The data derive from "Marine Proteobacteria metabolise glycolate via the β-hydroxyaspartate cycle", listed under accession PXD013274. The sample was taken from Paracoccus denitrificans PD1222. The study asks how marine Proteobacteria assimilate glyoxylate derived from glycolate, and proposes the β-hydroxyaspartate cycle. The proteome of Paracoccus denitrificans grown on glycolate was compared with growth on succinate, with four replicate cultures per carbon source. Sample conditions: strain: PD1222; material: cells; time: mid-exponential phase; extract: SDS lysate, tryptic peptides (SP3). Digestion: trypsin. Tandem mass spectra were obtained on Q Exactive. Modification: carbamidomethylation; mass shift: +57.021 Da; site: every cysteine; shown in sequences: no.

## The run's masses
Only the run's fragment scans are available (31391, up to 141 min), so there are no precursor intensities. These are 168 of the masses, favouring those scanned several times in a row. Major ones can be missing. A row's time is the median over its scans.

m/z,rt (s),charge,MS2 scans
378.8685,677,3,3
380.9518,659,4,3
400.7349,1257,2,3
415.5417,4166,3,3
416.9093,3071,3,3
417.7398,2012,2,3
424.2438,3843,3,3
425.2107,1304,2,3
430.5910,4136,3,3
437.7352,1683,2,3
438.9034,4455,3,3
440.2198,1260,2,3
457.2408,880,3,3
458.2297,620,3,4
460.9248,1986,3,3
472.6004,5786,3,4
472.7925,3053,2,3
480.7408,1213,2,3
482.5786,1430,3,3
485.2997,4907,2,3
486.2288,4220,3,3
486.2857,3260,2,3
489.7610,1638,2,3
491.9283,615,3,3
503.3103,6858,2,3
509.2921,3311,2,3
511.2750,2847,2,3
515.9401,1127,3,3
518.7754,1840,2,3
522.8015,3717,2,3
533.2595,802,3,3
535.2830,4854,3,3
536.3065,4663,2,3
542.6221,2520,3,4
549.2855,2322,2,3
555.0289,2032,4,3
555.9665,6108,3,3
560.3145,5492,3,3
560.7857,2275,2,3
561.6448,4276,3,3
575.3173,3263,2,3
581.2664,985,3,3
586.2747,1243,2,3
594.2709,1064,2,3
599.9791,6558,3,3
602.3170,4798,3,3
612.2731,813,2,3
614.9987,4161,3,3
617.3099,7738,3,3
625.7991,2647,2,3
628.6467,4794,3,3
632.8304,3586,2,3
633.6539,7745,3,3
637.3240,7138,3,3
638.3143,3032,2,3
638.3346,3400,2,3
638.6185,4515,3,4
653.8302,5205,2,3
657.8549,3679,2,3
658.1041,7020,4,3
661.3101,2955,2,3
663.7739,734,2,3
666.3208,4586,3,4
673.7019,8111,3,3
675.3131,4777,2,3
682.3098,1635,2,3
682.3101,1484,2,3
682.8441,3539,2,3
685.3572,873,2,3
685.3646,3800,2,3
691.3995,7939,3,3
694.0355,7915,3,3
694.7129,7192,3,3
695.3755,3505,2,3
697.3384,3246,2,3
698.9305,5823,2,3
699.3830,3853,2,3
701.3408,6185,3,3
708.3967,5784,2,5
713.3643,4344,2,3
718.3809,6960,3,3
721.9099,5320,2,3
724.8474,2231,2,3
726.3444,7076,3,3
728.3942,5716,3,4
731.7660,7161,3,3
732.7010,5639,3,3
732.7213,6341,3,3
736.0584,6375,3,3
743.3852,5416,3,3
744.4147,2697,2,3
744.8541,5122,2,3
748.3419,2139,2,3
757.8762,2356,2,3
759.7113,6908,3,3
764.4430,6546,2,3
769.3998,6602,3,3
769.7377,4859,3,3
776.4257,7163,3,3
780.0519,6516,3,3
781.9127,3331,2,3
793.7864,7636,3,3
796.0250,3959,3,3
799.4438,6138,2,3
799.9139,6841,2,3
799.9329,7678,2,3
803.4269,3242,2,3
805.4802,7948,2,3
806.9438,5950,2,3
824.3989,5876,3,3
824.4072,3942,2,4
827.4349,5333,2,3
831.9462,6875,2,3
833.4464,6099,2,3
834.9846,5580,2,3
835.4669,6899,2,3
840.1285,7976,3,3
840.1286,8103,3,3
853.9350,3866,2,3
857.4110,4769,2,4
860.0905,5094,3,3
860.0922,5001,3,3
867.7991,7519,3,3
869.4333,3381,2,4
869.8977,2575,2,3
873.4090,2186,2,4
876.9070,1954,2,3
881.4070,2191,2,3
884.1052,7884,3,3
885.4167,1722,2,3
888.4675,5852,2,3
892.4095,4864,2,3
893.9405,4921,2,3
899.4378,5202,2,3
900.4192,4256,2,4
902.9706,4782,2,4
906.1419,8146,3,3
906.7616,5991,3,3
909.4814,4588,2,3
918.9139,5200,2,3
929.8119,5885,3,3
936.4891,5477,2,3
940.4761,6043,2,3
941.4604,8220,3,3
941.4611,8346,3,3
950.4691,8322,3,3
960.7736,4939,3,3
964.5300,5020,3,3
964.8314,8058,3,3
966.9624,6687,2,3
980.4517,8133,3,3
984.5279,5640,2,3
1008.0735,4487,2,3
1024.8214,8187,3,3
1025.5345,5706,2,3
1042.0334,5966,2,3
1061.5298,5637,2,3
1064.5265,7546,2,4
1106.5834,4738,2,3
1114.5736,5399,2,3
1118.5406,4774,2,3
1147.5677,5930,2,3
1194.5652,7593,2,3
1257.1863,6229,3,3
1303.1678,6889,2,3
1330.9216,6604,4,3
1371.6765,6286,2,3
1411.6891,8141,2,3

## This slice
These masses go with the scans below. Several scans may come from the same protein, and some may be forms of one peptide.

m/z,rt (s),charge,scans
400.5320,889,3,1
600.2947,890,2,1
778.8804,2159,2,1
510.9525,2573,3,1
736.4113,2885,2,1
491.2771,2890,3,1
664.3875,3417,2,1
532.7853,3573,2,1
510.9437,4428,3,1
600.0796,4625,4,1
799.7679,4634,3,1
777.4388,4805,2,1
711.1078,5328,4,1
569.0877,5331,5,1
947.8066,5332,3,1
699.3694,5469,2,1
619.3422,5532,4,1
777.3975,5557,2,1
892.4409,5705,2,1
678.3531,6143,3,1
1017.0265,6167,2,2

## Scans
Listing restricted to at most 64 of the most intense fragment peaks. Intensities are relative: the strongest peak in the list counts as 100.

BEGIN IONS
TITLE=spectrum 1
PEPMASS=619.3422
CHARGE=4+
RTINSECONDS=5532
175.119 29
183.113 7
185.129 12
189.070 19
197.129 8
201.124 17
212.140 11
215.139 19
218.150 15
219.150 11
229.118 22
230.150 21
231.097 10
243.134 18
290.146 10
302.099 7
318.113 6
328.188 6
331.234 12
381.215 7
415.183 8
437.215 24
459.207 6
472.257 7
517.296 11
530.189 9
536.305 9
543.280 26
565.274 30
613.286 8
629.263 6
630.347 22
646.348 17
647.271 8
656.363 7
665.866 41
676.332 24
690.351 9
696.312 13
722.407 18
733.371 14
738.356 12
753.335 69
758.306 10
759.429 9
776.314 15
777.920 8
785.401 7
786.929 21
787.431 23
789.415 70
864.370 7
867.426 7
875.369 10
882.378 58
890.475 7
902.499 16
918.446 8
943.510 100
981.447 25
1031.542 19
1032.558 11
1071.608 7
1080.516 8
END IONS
Likeliest peptide: VFKDDALIELASTKPLSEADLAK
Match confidence: near certain, 99%
Also possible: none in contention
Peak identities: 218.150 (y2), 331.234 (y3), 517.296 (y5), 733.371 (y7), 943.510 (y9), 472.257 (y9++), 1071.608 (y10), 536.305 (y10++), 630.347 (y12++), 665.866 (y13++), 722.407 (y14++), 786.929 (y15++), 676.332 (b6), 789.415 (b7), 902.499 (b8), 1031.542 (b9), 201.124 (y2-NH3), 777.920 (y15-H2O++), 219.150 (a2), 185.129 (internal AL), 212.140 (internal TK-H2O), 215.139 (internal IE-CO), 229.118 (internal DL), 230.150 (internal TK), 243.134 (internal IE), 302.099 (internal DDA), 415.183 (internal DDAL), 613.286 (internal PLSEAD), 787.431 (y15++ iso1)
Probably co-isolated: GMETEVEVVEGMQFDR (3+, m/z 619.28): 175.119 (y1), 189.070 (b2), 290.146 (y2), 318.113 (b3), 437.215 (y3), 565.274 (y4), 647.271 (b6), 696.312 (y5), 753.335 (y6), 776.314 (b7), 882.378 (y7), 981.447 (y8), 1080.516 (y9)

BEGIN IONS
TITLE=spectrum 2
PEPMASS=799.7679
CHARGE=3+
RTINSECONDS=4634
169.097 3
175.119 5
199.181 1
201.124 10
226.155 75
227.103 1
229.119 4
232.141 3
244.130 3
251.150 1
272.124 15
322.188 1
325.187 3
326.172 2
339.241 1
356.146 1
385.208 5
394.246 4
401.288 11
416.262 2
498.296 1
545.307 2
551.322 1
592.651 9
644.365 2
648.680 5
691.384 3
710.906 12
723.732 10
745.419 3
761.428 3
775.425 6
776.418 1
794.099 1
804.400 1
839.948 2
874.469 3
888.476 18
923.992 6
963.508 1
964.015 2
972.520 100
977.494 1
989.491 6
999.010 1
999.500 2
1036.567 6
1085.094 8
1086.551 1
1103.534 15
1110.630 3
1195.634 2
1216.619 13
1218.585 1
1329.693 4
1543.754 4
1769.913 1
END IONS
Likeliest peptide: DLPKPAPEEPGRPGNAALADLLR
Match confidence: near certain, 99%
Also possible: none in contention
Peak identities: 175.119 (y1), 401.288 (y3), 1110.630 (y11), 710.906 (y14++), 775.425 (y15++), 839.948 (y16++), 888.476 (y17++), 923.992 (y18++), 972.520 (y19++), 1036.567 (y20++), 691.384 (y20+++), 1085.094 (y21++), 723.732 (y21+++), 761.428 (y22+++), 229.119 (b2), 326.172 (b3), 551.322 (b5), 977.494 (b9), 999.010 (b20++), 963.508 (y19-H2O++), 964.015 (y19-NH3++), 201.124 (a2), 794.099 (prec-NH3+++), 169.097 (internal PA), 226.155 (internal PK), 227.103 (internal PE), 339.241 (internal LPK), 356.146 (internal PEE), 394.246 (internal PKPA)

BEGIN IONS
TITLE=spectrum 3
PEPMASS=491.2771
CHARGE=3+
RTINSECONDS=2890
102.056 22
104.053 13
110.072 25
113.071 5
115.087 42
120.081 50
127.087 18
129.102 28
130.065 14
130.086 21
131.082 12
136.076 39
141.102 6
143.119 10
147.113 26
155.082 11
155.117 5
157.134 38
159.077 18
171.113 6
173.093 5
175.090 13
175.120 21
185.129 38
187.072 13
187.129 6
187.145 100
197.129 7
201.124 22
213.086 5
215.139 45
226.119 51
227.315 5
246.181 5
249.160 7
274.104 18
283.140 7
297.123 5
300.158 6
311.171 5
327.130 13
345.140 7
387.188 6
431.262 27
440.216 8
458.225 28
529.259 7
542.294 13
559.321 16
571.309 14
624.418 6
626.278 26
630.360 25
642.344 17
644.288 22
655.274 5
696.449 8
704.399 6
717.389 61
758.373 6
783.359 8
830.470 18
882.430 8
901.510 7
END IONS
Likeliest peptide: LASGEIALSAQGGAVK
Match confidence: near certain, 99%
Also possible: none in contention
Peak identities: 147.113 (y1), 246.181 (y2), 431.262 (y5), 559.321 (y6), 630.360 (y7), 717.389 (y8), 830.470 (y9), 901.510 (y10), 185.129 (b2), 458.225 (b5), 571.309 (b6), 642.344 (b7), 129.102 (y1-H2O), 130.086 (y1-NH3), 542.294 (y6-NH3), 311.171 (b4-H2O), 440.216 (b5-H2O), 157.134 (a2), 274.104 (internal SGE), 300.158 (internal GEI), 345.140 (internal ASGE), 387.188 (internal SGEI), 102.056 (imm E)

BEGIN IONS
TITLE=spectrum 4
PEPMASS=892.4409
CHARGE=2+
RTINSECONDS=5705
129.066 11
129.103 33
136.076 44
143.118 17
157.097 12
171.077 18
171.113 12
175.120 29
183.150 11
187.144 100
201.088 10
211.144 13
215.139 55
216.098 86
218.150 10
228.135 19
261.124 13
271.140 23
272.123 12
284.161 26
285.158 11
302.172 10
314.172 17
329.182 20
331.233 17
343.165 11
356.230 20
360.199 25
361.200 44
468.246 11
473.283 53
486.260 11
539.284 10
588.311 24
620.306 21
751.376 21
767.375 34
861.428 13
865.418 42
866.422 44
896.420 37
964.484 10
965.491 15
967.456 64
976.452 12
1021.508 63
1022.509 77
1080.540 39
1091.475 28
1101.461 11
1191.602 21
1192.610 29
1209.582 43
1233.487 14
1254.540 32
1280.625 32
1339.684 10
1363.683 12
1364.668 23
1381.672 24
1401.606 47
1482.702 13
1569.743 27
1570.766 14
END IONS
Likeliest peptide: TLSTTAELAEFCELAK
Match confidence: near certain, 99%
Also possible: none in contention
Peak identities: 218.150 (y2), 331.233 (y3), 620.306 (y5), 767.375 (y6), 896.420 (y7), 967.456 (y8), 1080.540 (y9), 1209.582 (y10), 1280.625 (y11), 1381.672 (y12), 1482.702 (y13), 1569.743 (y14), 215.139 (b2), 302.172 (b3), 129.103 (y1-H2O), 284.161 (b3-H2O), 486.260 (b5-H2O), 187.144 (a2), 314.172 (internal AEL)
Probably co-isolated: GVGGIFYDDLNTGDWR (2+, m/z 892.91): 157.097 (b2), 175.120 (y1), 271.140 (b4), 361.200 (y2), 861.428 (y7), 976.452 (y8), 1091.475 (y9), 1254.540 (y10), 1401.606 (y11)

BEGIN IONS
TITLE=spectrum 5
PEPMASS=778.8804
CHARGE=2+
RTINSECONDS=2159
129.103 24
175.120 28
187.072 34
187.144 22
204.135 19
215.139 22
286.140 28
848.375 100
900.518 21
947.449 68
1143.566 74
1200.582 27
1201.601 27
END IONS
Likeliest peptide: GEVAGPVVATDADEAR
Match confidence: very likely, 90%
Also possible: none in contention
Peak identities: 175.120 (y1), 848.375 (y8), 947.449 (y9), 1143.566 (y11), 1200.582 (y12), 187.072 (b2), 286.140 (b3)

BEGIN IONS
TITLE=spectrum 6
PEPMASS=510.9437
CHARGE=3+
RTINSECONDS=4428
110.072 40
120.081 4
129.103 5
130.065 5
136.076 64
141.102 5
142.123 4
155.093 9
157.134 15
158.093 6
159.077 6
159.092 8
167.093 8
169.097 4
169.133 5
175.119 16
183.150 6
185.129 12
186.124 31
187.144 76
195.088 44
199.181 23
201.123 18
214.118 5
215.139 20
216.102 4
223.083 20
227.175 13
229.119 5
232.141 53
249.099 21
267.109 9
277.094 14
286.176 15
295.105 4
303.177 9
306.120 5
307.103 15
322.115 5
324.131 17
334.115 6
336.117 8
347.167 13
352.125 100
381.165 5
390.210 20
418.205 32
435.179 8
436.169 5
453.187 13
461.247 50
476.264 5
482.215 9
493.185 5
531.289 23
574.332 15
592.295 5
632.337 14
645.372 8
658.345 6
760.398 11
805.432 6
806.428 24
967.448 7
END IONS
Likeliest peptide: LIASASDLDAIASGAR
Match confidence: near certain, 99%
Also possible: none in contention
Peak identities: 175.119 (y1), 303.177 (y3), 390.210 (y4), 461.247 (y5), 574.332 (y6), 645.372 (y7), 760.398 (y8), 227.175 (b2), 658.345 (b7), 158.093 (y1-NH3), 199.181 (a2)
Probably co-isolated: TIALYGDYTLADGR (3+, m/z 510.26): 215.139 (b2), 232.141 (y2), 286.176 (b3), 347.167 (y3), 418.205 (y4), 531.289 (y5), 632.337 (y6), 967.448 (y9)

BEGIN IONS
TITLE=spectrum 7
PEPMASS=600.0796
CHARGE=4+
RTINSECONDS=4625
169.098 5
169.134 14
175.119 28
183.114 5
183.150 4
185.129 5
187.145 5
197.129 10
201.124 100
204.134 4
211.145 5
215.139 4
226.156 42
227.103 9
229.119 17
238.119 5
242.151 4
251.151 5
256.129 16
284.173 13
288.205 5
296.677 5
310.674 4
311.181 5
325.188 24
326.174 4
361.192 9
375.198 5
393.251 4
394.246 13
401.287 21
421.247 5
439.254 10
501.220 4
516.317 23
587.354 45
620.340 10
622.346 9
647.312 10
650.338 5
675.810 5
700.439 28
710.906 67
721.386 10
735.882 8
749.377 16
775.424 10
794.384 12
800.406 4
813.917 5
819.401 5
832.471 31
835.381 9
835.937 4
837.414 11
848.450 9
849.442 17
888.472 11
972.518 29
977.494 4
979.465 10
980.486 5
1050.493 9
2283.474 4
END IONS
The same neutral mass as scan 2, at another charge and at about the same time. Recurring here: that scan's b3, b9, y1, y3, y14++, y15++, y17++ and y19++.
Likeliest peptide: DLPKPAPEEPGRPGNAALADLLR
Match confidence: near certain, 99%
Also possible: none in contention
Peak identities: 175.119 (y1), 288.205 (y2), 401.287 (y3), 516.317 (y4), 587.354 (y5), 700.439 (y6), 710.906 (y14++), 775.424 (y15++), 888.472 (y17++), 972.518 (y19++), 229.119 (b2), 326.174 (b3), 622.346 (b6), 848.450 (b8), 977.494 (b9), 721.386 (b14++), 813.917 (b16++), 849.442 (b17++), 201.124 (a2), 169.098 (internal PA), 183.150 (internal LP-CO), 185.129 (internal AL), 211.145 (internal LP), 226.156 (internal PK), 227.103 (internal PE), 311.181 (internal PGR), 394.246 (internal PKPA), 620.340 (internal PKPAPE)

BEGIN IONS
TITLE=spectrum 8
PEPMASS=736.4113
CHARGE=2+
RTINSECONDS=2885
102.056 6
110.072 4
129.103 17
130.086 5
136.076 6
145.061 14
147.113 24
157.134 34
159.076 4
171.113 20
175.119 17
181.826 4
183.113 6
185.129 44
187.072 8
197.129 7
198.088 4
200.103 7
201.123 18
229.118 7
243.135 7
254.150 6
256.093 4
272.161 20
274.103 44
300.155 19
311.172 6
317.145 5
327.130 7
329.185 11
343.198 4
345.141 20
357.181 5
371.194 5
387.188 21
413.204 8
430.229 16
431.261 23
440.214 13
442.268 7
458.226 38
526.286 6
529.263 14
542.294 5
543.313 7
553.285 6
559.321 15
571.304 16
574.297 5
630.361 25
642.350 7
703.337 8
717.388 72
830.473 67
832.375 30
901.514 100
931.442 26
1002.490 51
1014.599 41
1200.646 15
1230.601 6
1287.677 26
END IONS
The same neutral mass as scan 3, in a different charge state and at about the same time. Shared peaks include that scan's b7, y1, y5, y6, y7, y8, y9 and y10.
Likeliest peptide: LASGEIALSAQGGAVK
Match confidence: near certain, 99%
Also possible: none in contention
Peak identities: 147.113 (y1), 431.261 (y5), 559.321 (y6), 630.361 (y7), 717.388 (y8), 830.473 (y9), 901.514 (y10), 1014.599 (y11), 1200.646 (y13), 1287.677 (y14), 185.129 (b2), 272.161 (b3), 329.185 (b4), 458.226 (b5), 571.304 (b6), 642.350 (b7), 129.103 (y1-H2O), 130.086 (y1-NH3), 542.294 (y6-NH3), 254.150 (b3-H2O), 311.172 (b4-H2O), 440.214 (b5-H2O), 157.134 (a2), 430.229 (a5), 543.313 (a6), 145.061 (internal SG), 159.076 (internal AS), 171.113 (internal AV), 183.113 (internal LS-H2O), 187.072 (internal GE), 200.103 (internal AQ), 201.123 (internal LS), 243.135 (internal EI), 256.093 (internal SGE-H2O), 274.103 (internal SGE), 300.155 (internal GEI), 343.198 (internal ALSA), 345.141 (internal ASGE), 371.194 (internal GEIA), 387.188 (internal SGEI), 102.056 (imm E)

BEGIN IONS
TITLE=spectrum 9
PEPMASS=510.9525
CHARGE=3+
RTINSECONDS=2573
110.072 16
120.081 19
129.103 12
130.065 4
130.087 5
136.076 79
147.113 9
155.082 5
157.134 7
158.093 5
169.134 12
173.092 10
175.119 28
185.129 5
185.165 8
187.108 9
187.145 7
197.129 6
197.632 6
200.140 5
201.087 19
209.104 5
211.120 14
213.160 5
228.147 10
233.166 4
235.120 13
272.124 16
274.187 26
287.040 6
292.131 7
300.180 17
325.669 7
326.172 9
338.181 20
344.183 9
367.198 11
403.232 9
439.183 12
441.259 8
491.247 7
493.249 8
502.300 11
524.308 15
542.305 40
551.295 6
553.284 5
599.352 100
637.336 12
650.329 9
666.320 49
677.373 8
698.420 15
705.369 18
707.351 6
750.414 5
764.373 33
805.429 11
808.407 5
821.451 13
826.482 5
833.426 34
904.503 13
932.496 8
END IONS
Likeliest peptide: RVGGATYQVPVEVR
Match confidence: very likely, 90%
Also possible: none in contention
Peak identities: 175.119 (y1), 274.187 (y2), 403.232 (y3), 502.300 (y4), 599.352 (y5), 300.180 (y5++), 698.420 (y6), 826.482 (y7), 441.259 (b5), 542.305 (b6), 705.369 (b7), 833.426 (b8), 932.496 (b9), 158.093 (y1-NH3), 344.183 (b7-H2O++), 677.373 (a7), 805.429 (a8), 904.503 (a9), 155.082 (internal AT-H2O), 169.134 (internal VP-CO), 173.092 (internal AT), 197.129 (internal VP), 292.131 (internal YQ), 326.172 (internal PVE), 136.076 (imm Y)

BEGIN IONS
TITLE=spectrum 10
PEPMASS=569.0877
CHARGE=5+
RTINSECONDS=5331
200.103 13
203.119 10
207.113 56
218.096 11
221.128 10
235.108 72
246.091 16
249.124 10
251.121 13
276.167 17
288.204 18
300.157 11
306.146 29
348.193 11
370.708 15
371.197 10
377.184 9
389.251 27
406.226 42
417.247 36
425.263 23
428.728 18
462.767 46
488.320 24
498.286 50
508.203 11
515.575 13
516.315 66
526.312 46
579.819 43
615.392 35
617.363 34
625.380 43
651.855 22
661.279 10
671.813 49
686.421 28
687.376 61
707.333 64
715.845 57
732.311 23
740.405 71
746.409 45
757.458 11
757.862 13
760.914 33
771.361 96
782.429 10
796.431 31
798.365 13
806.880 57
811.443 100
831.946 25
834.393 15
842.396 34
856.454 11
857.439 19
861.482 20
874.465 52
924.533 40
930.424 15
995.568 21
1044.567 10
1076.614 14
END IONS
Likeliest peptide: FTDWSHRPLSDAQAAYALADVTHLR
Match confidence: near certain, 99%
Also possible: none in contention
Peak identities: 288.204 (y2), 425.263 (y3), 526.312 (y4), 625.380 (y5), 740.405 (y6), 370.708 (y6++), 811.443 (y7), 406.226 (y7++), 924.533 (y8), 462.767 (y8++), 995.568 (y9), 498.286 (y9++), 579.819 (y10++), 249.124 (b2), 930.424 (b7), 671.813 (b11++), 707.333 (b12++), 771.361 (b13++), 806.880 (b14++), 842.396 (b15++), 798.365 (b14-NH3++), 221.128 (a2), 200.103 (internal AQ), 207.113 (internal AY-CO), 235.108 (internal AY), 300.157 (internal LAD), 306.146 (internal AAY), 348.193 (internal YAL), 377.184 (internal AAYA)
Probably co-isolated: KVLADLAVHEPEAFAAVVAQAK (4+, m/z 570.07): 417.247 (y4), 516.315 (y5), 686.421 (y7), 757.458 (y8), 1076.614 (b10)

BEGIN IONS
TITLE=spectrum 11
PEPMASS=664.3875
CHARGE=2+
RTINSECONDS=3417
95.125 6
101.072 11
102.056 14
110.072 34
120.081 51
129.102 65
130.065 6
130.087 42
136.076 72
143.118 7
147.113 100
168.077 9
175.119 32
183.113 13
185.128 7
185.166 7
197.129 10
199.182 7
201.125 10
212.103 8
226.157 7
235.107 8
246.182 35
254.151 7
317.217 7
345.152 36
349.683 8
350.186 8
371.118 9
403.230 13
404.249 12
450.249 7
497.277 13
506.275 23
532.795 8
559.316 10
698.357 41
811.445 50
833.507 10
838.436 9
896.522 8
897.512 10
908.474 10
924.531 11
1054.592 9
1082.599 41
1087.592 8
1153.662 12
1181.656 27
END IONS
Likeliest peptide: RGEIANGILSAVK
Match confidence: near certain, 99%
Also possible: none in contention
Peak identities: 147.113 (y1), 246.182 (y2), 317.217 (y3), 404.249 (y4), 698.357 (b7), 349.683 (b7++), 811.445 (b8), 924.531 (b9), 506.275 (b10++), 1082.599 (b11), 1181.656 (b12), 129.102 (y1-H2O), 130.087 (y1-NH3), 1153.662 (y12-H2O), 497.277 (b10-H2O++), 532.795 (b11-H2O++), 183.113 (internal LS-H2O), 185.128 (internal IA), 201.125 (internal LS), 102.056 (imm E)

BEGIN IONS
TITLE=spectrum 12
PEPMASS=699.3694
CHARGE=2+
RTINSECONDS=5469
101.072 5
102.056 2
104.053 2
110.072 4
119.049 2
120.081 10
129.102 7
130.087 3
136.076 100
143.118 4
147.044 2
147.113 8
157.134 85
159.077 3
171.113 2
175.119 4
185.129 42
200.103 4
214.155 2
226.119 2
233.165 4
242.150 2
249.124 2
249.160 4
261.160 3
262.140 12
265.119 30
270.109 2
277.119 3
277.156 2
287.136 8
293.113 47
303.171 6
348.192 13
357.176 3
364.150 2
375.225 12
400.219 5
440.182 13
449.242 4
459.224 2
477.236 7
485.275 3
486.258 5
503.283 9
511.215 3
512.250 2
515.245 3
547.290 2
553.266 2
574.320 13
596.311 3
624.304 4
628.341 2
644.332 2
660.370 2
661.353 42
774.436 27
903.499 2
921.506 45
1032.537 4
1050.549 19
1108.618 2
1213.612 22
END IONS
Likeliest peptide: AIYEFLSAQLDK
Match confidence: near certain, 99%
Also possible: none in contention
Peak identities: 147.113 (y1), 262.140 (y2), 375.225 (y3), 503.283 (y4), 574.320 (y5), 661.353 (y6), 774.436 (y7), 921.506 (y8), 1050.549 (y9), 1213.612 (y10), 185.129 (b2), 348.192 (b3), 477.236 (b4), 624.304 (b5), 129.102 (y1-H2O), 130.087 (y1-NH3), 485.275 (y4-H2O), 486.258 (y4-NH3), 644.332 (y6-NH3), 903.499 (y8-H2O), 1032.537 (y9-H2O), 459.224 (b4-H2O), 157.134 (a2), 449.242 (a4), 596.311 (a5), 159.077 (internal SA), 200.103 (internal AQ), 214.155 (internal QL-CO), 233.165 (internal FL-CO), 242.150 (internal QL), 249.124 (internal EF-CO), 249.160 (internal IY-CO), 261.160 (internal FL), 265.119 (internal YE-CO), 277.119 (internal EF), 277.156 (internal IY), 287.136 (internal SAQ), 293.113 (internal YE), 357.176 (internal QLD), 400.219 (internal LSAQ), 440.182 (internal YEF), 553.266 (internal IYEF), 101.072 (imm Q), 102.056 (imm E), 120.081 (imm F), 136.076 (imm Y)

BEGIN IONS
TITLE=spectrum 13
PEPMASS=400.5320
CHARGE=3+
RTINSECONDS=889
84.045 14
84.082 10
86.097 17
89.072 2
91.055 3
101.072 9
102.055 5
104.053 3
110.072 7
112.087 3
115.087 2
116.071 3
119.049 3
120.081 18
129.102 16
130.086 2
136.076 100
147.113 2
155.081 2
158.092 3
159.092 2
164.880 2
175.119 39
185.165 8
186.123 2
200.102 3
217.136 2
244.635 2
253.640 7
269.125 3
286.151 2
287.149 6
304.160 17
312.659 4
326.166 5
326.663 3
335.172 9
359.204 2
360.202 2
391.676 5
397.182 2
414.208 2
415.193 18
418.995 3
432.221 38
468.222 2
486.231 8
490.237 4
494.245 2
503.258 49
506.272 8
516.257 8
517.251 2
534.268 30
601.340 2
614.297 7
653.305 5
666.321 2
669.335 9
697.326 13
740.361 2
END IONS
Likeliest peptide: FRETYAQER
Match confidence: near certain, 99%
Also possible: none in contention
Peak identities: 175.119 (y1), 304.160 (y2), 432.221 (y3), 503.258 (y4), 666.321 (y5), 534.268 (b4), 697.326 (b5), 158.092 (y1-NH3), 286.151 (y2-H2O), 414.208 (y3-H2O), 415.193 (y3-NH3), 486.231 (y4-NH3), 287.149 (b2-NH3), 516.257 (b4-H2O), 506.272 (a4), 669.335 (a5), 200.102 (internal AQ), 84.045 (imm E-H2O), 101.072 (imm Q), 102.055 (imm E), 112.087 (imm R-NH3), 120.081 (imm F), 136.076 (imm Y)

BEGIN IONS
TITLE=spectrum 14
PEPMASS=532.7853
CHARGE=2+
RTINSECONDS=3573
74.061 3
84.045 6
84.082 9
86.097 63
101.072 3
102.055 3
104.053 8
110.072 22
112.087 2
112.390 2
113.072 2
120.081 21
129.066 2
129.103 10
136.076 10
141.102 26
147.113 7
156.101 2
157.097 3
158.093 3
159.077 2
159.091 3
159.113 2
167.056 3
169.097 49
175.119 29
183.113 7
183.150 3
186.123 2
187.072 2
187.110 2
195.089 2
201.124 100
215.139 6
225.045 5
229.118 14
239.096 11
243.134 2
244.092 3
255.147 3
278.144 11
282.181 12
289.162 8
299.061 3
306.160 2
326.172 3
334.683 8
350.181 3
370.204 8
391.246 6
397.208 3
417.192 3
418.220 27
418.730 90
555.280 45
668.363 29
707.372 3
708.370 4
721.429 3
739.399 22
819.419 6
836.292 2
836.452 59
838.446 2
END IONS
Likeliest peptide: DLPALHGWR
Match confidence: near certain, 99%
Also possible: none in contention
Peak identities: 175.119 (y1), 418.220 (y3), 555.280 (y4), 278.144 (y4++), 668.363 (y5), 334.683 (y5++), 739.399 (y6), 370.204 (y6++), 836.452 (y7), 418.730 (y7++), 229.118 (b2), 326.172 (b3), 397.208 (b4), 158.093 (y1-NH3), 819.419 (y7-NH3), 201.124 (a2), 141.102 (internal PA-CO), 169.097 (internal PA), 195.089 (internal HG), 282.181 (internal LPA), 86.097 (imm L/I), 110.072 (imm H), 112.087 (imm R-NH3), 159.091 (imm W)

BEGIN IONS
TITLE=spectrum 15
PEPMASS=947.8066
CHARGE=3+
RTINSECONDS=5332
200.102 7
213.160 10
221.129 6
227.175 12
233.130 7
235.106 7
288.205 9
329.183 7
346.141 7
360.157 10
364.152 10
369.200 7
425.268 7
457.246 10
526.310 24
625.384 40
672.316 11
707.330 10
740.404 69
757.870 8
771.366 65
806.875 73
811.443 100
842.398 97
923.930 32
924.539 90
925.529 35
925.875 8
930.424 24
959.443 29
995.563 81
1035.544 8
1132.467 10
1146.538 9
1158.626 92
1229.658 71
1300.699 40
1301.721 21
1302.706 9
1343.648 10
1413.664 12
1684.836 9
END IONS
Same neutral mass as scan 10, at another charge and at about the same time. Recurring here: scan 10's y2, y3, y4, y5, y6, y7, y8 and y9.
Likeliest peptide: FTDWSHRPLSDAQAAYALADVTHLR
Match confidence: near certain, 99%
Also possible: none in contention
Peak identities: 288.205 (y2), 425.268 (y3), 526.310 (y4), 625.384 (y5), 740.404 (y6), 811.443 (y7), 924.539 (y8), 995.563 (y9), 1158.626 (y10), 1229.658 (y11), 1300.699 (y12), 364.152 (b3), 930.424 (b7), 1413.664 (b12), 707.330 (b12++), 771.366 (b13++), 806.875 (b14++), 842.398 (b15++), 923.930 (b16++), 959.443 (b17++), 1684.836 (y16-NH3), 346.141 (b3-H2O), 221.129 (a2), 200.102 (internal AQ), 235.106 (internal AY)

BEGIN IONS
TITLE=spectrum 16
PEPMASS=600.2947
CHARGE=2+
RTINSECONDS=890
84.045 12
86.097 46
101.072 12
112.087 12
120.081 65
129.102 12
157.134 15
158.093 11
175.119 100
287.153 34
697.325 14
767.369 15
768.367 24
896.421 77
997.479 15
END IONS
Likeliest peptide: FRETYAQER
Match confidence: near certain, 99%
Also possible: none in contention
Peak identities: 175.119 (y1), 767.369 (y6), 697.325 (b5), 768.367 (b6), 896.421 (b7), 158.093 (y1-NH3), 287.153 (b2-NH3), 84.045 (imm E-H2O), 101.072 (imm Q), 112.087 (imm R-NH3), 120.081 (imm F)

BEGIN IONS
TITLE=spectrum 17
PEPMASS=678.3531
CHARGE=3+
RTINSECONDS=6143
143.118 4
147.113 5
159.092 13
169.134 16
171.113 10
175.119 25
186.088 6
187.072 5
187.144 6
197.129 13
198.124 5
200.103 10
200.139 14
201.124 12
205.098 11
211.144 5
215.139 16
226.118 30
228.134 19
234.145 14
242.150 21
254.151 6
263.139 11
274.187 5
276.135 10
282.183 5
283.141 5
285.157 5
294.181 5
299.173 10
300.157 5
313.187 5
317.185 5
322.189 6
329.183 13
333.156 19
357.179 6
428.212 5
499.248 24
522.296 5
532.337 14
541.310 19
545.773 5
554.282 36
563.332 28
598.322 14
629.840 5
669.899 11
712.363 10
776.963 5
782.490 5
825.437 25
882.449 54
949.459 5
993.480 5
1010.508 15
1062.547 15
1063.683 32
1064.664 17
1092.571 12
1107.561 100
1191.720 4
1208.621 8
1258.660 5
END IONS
Likeliest peptide: ADIQAVNITPQGFDLQFR
Match confidence: near certain, 99%
Also possible: none in contention
Peak identities: 175.119 (y1), 322.189 (y2), 563.332 (y4), 882.449 (y7), 1010.508 (y8), 1107.561 (y9), 554.282 (y9++), 187.072 (b2), 300.157 (b3), 428.212 (b4), 499.248 (b5), 598.322 (b6), 712.363 (b7), 1208.621 (b12), 993.480 (y8-NH3), 545.773 (y9-NH3++), 143.118 (internal AV-CO), 171.113 (internal AV), 186.088 (internal QG), 187.144 (internal IT-CO), 197.129 (internal IT-H2O), 198.124 (internal PQ-CO), 200.103 (internal QA), 200.139 (internal NI-CO), 215.139 (internal IT), 226.118 (internal PQ), 228.134 (internal NI), 242.150 (internal IQ), 276.135 (internal QF), 283.141 (internal PQG), 285.157 (internal AVN), 299.173 (internal QAV), 313.187 (internal IQA), 329.183 (internal NIT), 357.179 (internal DIQ)
Probably co-isolated: FGQFTIFQPALLKPAPTR (3+, m/z 678.05): 205.098 (b2), 333.156 (b3), 541.310 (y5), 782.490 (y7), 1191.720 (y11)

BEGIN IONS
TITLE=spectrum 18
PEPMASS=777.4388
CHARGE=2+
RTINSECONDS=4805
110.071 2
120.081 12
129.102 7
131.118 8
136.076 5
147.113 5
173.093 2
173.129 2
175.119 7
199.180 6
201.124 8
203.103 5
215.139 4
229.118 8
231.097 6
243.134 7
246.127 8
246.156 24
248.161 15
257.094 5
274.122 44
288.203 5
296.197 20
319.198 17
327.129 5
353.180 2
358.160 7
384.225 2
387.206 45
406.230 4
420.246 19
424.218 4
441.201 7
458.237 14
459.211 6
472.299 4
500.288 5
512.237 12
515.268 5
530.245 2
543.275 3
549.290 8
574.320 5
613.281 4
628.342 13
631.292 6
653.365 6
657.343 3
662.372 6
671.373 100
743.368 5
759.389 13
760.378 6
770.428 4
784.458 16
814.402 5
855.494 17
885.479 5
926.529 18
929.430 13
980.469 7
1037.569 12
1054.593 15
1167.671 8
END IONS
Likeliest peptide: LCLIQAALPPASATK
Match confidence: near certain, 99%
Also possible: none in contention
Peak identities: 147.113 (y1), 248.161 (y2), 319.198 (y3), 406.230 (y4), 574.320 (y6), 671.373 (y7), 784.458 (y8), 855.494 (y9), 926.529 (y10), 1054.593 (y11), 1167.671 (y12), 274.122 (b2), 387.206 (b3), 500.288 (b4), 770.428 (b7), 129.102 (y1-H2O), 653.365 (y7-H2O), 1037.569 (y11-NH3), 246.127 (a2), 472.299 (a4), 173.093 (internal AT), 353.180 (internal PPAS), 384.225 (internal IQAA), 424.218 (internal PPASA), 515.268 (internal CLIQ)
Probably co-isolated: TEPNDANAMALATVDADGLPDAR (3+, m/z 776.70): 175.119 (y1), 231.097 (b2), 246.156 (y2), 458.237 (y4), 628.342 (y6), 743.368 (y7), 814.402 (y8), 929.430 (y9)

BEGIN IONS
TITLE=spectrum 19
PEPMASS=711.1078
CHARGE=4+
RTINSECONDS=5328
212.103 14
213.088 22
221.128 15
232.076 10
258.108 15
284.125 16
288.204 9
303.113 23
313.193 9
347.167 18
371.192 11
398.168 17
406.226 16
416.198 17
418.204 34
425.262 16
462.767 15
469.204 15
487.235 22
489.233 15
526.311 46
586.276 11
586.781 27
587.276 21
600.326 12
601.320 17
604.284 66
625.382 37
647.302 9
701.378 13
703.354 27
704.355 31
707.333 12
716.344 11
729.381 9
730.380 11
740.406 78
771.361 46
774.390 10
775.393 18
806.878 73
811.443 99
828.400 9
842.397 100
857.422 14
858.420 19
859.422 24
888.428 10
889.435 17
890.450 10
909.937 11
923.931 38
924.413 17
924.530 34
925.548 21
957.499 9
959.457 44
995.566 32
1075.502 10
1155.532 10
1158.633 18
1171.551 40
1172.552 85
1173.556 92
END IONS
Same neutral mass as scan 10, in a different charge state and at about the same time. Recurring here: scan 10's y4, y5, y6, y7, y7++, y8, y8++ and y9.
Likeliest peptide: FTDWSHRPLSDAQAAYALADVTHLR
Match confidence: near certain, 99%
Also possible: none in contention
Peak identities: 288.204 (y2), 425.262 (y3), 526.311 (y4), 625.382 (y5), 313.193 (y5++), 740.406 (y6), 811.443 (y7), 406.226 (y7++), 924.530 (y8), 462.767 (y8++), 995.566 (y9), 1158.633 (y10), 707.333 (b12++), 771.361 (b13++), 806.878 (b14++), 842.397 (b15++), 923.931 (b16++), 959.457 (b17++), 221.128 (a2), 371.192 (internal ALAD)
Probably co-isolated: ACALALQEVPDANAVWAGDR (3+, m/z 709.68): 232.076 (b2), 303.113 (b3), 347.167 (y3), 416.198 (b4), 418.204 (y4), 487.235 (b5), 604.284 (y5), 703.354 (y6), 774.390 (y7), 857.422 (b8), 888.428 (y8), 1171.551 (y11)

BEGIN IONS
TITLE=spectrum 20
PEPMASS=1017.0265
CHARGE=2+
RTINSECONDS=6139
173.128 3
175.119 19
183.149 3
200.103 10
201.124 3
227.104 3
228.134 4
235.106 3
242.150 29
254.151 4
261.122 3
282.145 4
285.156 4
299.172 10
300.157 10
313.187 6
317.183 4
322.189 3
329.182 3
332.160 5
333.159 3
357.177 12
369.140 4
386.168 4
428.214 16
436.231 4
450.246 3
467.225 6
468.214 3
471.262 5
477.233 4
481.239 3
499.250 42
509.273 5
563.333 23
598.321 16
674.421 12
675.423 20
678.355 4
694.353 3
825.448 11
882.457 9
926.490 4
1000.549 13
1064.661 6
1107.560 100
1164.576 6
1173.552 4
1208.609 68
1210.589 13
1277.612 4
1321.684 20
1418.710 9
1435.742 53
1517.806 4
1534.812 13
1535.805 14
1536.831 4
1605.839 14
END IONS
Same neutral mass as scan 17, in a different charge state and at about the same time. Shared peaks include that scan's b5, b6, b12, y1, y2, y4, y7 and y9.
Likeliest peptide: ADIQAVNITPQGFDLQFR
Match confidence: near certain, 99%
Also possible: none in contention
Peak identities: 175.119 (y1), 322.189 (y2), 450.246 (y3), 563.333 (y4), 678.355 (y5), 882.457 (y7), 1107.560 (y9), 1321.684 (y11), 1435.742 (y12), 1534.812 (y13), 1605.839 (y14), 300.157 (b3), 428.214 (b4), 499.250 (b5), 598.321 (b6), 825.448 (b8), 926.490 (b9), 1208.609 (b12), 1418.710 (y12-NH3), 282.145 (b3-H2O), 481.239 (b5-H2O), 694.353 (b7-H2O), 200.103 (internal QA), 228.134 (internal NI), 242.150 (internal IQ), 285.156 (internal AVN), 299.172 (internal QAV), 313.187 (internal IQA), 329.182 (internal NIT), 333.159 (internal QGF), 357.177 (internal DIQ), 1535.805 (y13 iso1)

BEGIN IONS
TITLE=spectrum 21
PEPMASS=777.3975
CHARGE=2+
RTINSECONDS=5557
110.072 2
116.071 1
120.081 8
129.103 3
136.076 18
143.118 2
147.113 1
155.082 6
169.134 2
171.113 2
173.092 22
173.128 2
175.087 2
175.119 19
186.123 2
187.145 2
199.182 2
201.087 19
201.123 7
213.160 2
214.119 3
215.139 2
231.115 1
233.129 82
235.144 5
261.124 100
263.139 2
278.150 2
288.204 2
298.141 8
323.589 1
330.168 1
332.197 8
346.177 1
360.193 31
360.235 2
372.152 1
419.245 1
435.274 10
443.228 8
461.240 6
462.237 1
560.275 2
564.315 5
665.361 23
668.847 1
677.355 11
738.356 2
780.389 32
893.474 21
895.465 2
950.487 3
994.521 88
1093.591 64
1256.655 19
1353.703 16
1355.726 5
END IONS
Likeliest peptide: AEPYVTLDTEFLR
Match confidence: near certain, 99%
Also possible: none in contention
Peak identities: 175.119 (y1), 288.204 (y2), 435.274 (y3), 564.315 (y4), 665.361 (y5), 780.389 (y6), 893.474 (y7), 994.521 (y8), 1093.591 (y9), 1256.655 (y10), 1353.703 (y11), 677.355 (y11++), 201.087 (b2), 298.141 (b3), 560.275 (b5), 668.847 (y11-NH3++), 173.092 (a2), 173.128 (internal VT-CO), 187.145 (internal TL-CO), 201.123 (internal VT), 215.139 (internal TL), 233.129 (internal PY-CO), 235.144 (internal YV-CO), 261.124 (internal PY), 263.139 (internal YV), 330.168 (internal TLD), 360.193 (internal PYV), 461.240 (internal PYVT), 120.081 (imm F), 136.076 (imm Y)

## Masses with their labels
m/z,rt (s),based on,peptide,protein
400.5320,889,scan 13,FRETYAQER,rnd
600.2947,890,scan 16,FRETYAQER,rnd
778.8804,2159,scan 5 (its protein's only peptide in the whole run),GEVAGPVVATDADEAR,GCN5-related N-acetyltransferase (A1BBY1) (rests on one peptide)
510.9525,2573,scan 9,RVGGATYQVPVEVR,-
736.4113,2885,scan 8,LASGEIALSAQGGAVK,rnd
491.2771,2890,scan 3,LASGEIALSAQGGAVK,rnd
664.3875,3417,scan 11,RGEIANGILSAVK,rnd
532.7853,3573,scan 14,DLPALHGWR,rnd
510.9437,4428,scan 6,LIASASDLDAIASGAR,rnd
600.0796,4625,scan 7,DLPKPAPEEPGRPGNAALADLLR,rnd
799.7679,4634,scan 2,DLPKPAPEEPGRPGNAALADLLR,rnd
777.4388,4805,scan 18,LCLIQAALPPASATK,rnd
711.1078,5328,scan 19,FTDWSHRPLSDAQAAYALADVTHLR,rnd
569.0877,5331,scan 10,FTDWSHRPLSDAQAAYALADVTHLR,rnd
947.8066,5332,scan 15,FTDWSHRPLSDAQAAYALADVTHLR,rnd
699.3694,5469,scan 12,AIYEFLSAQLDK,rnd
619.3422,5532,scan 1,VFKDDALIELASTKPLSEADLAK,rnd
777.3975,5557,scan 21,AEPYVTLDTEFLR,rnd
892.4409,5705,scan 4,TLSTTAELAEFCELAK,rnd
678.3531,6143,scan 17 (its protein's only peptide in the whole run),ADIQAVNITPQGFDLQFR,H-type lectin domain-containing protein (A1B8P2) (rests on one peptide)
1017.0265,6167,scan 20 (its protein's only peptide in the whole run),ADIQAVNITPQGFDLQFR,H-type lectin domain-containing protein (A1B8P2) (rests on one peptide)

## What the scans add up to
- Scans 1, 2, 3, 4, 6, 7, 8, 10, 11, 12, 13, 14, 15, 16, 18, 19 and 21: 12 peptides of Ribonuclease D (rnd, A1B391). These scans cover residues 15-43, 51-65, 156-192, 242-250, 257-279, 289-301, 308-330, 346-370 and 381-396 of its 401 residues.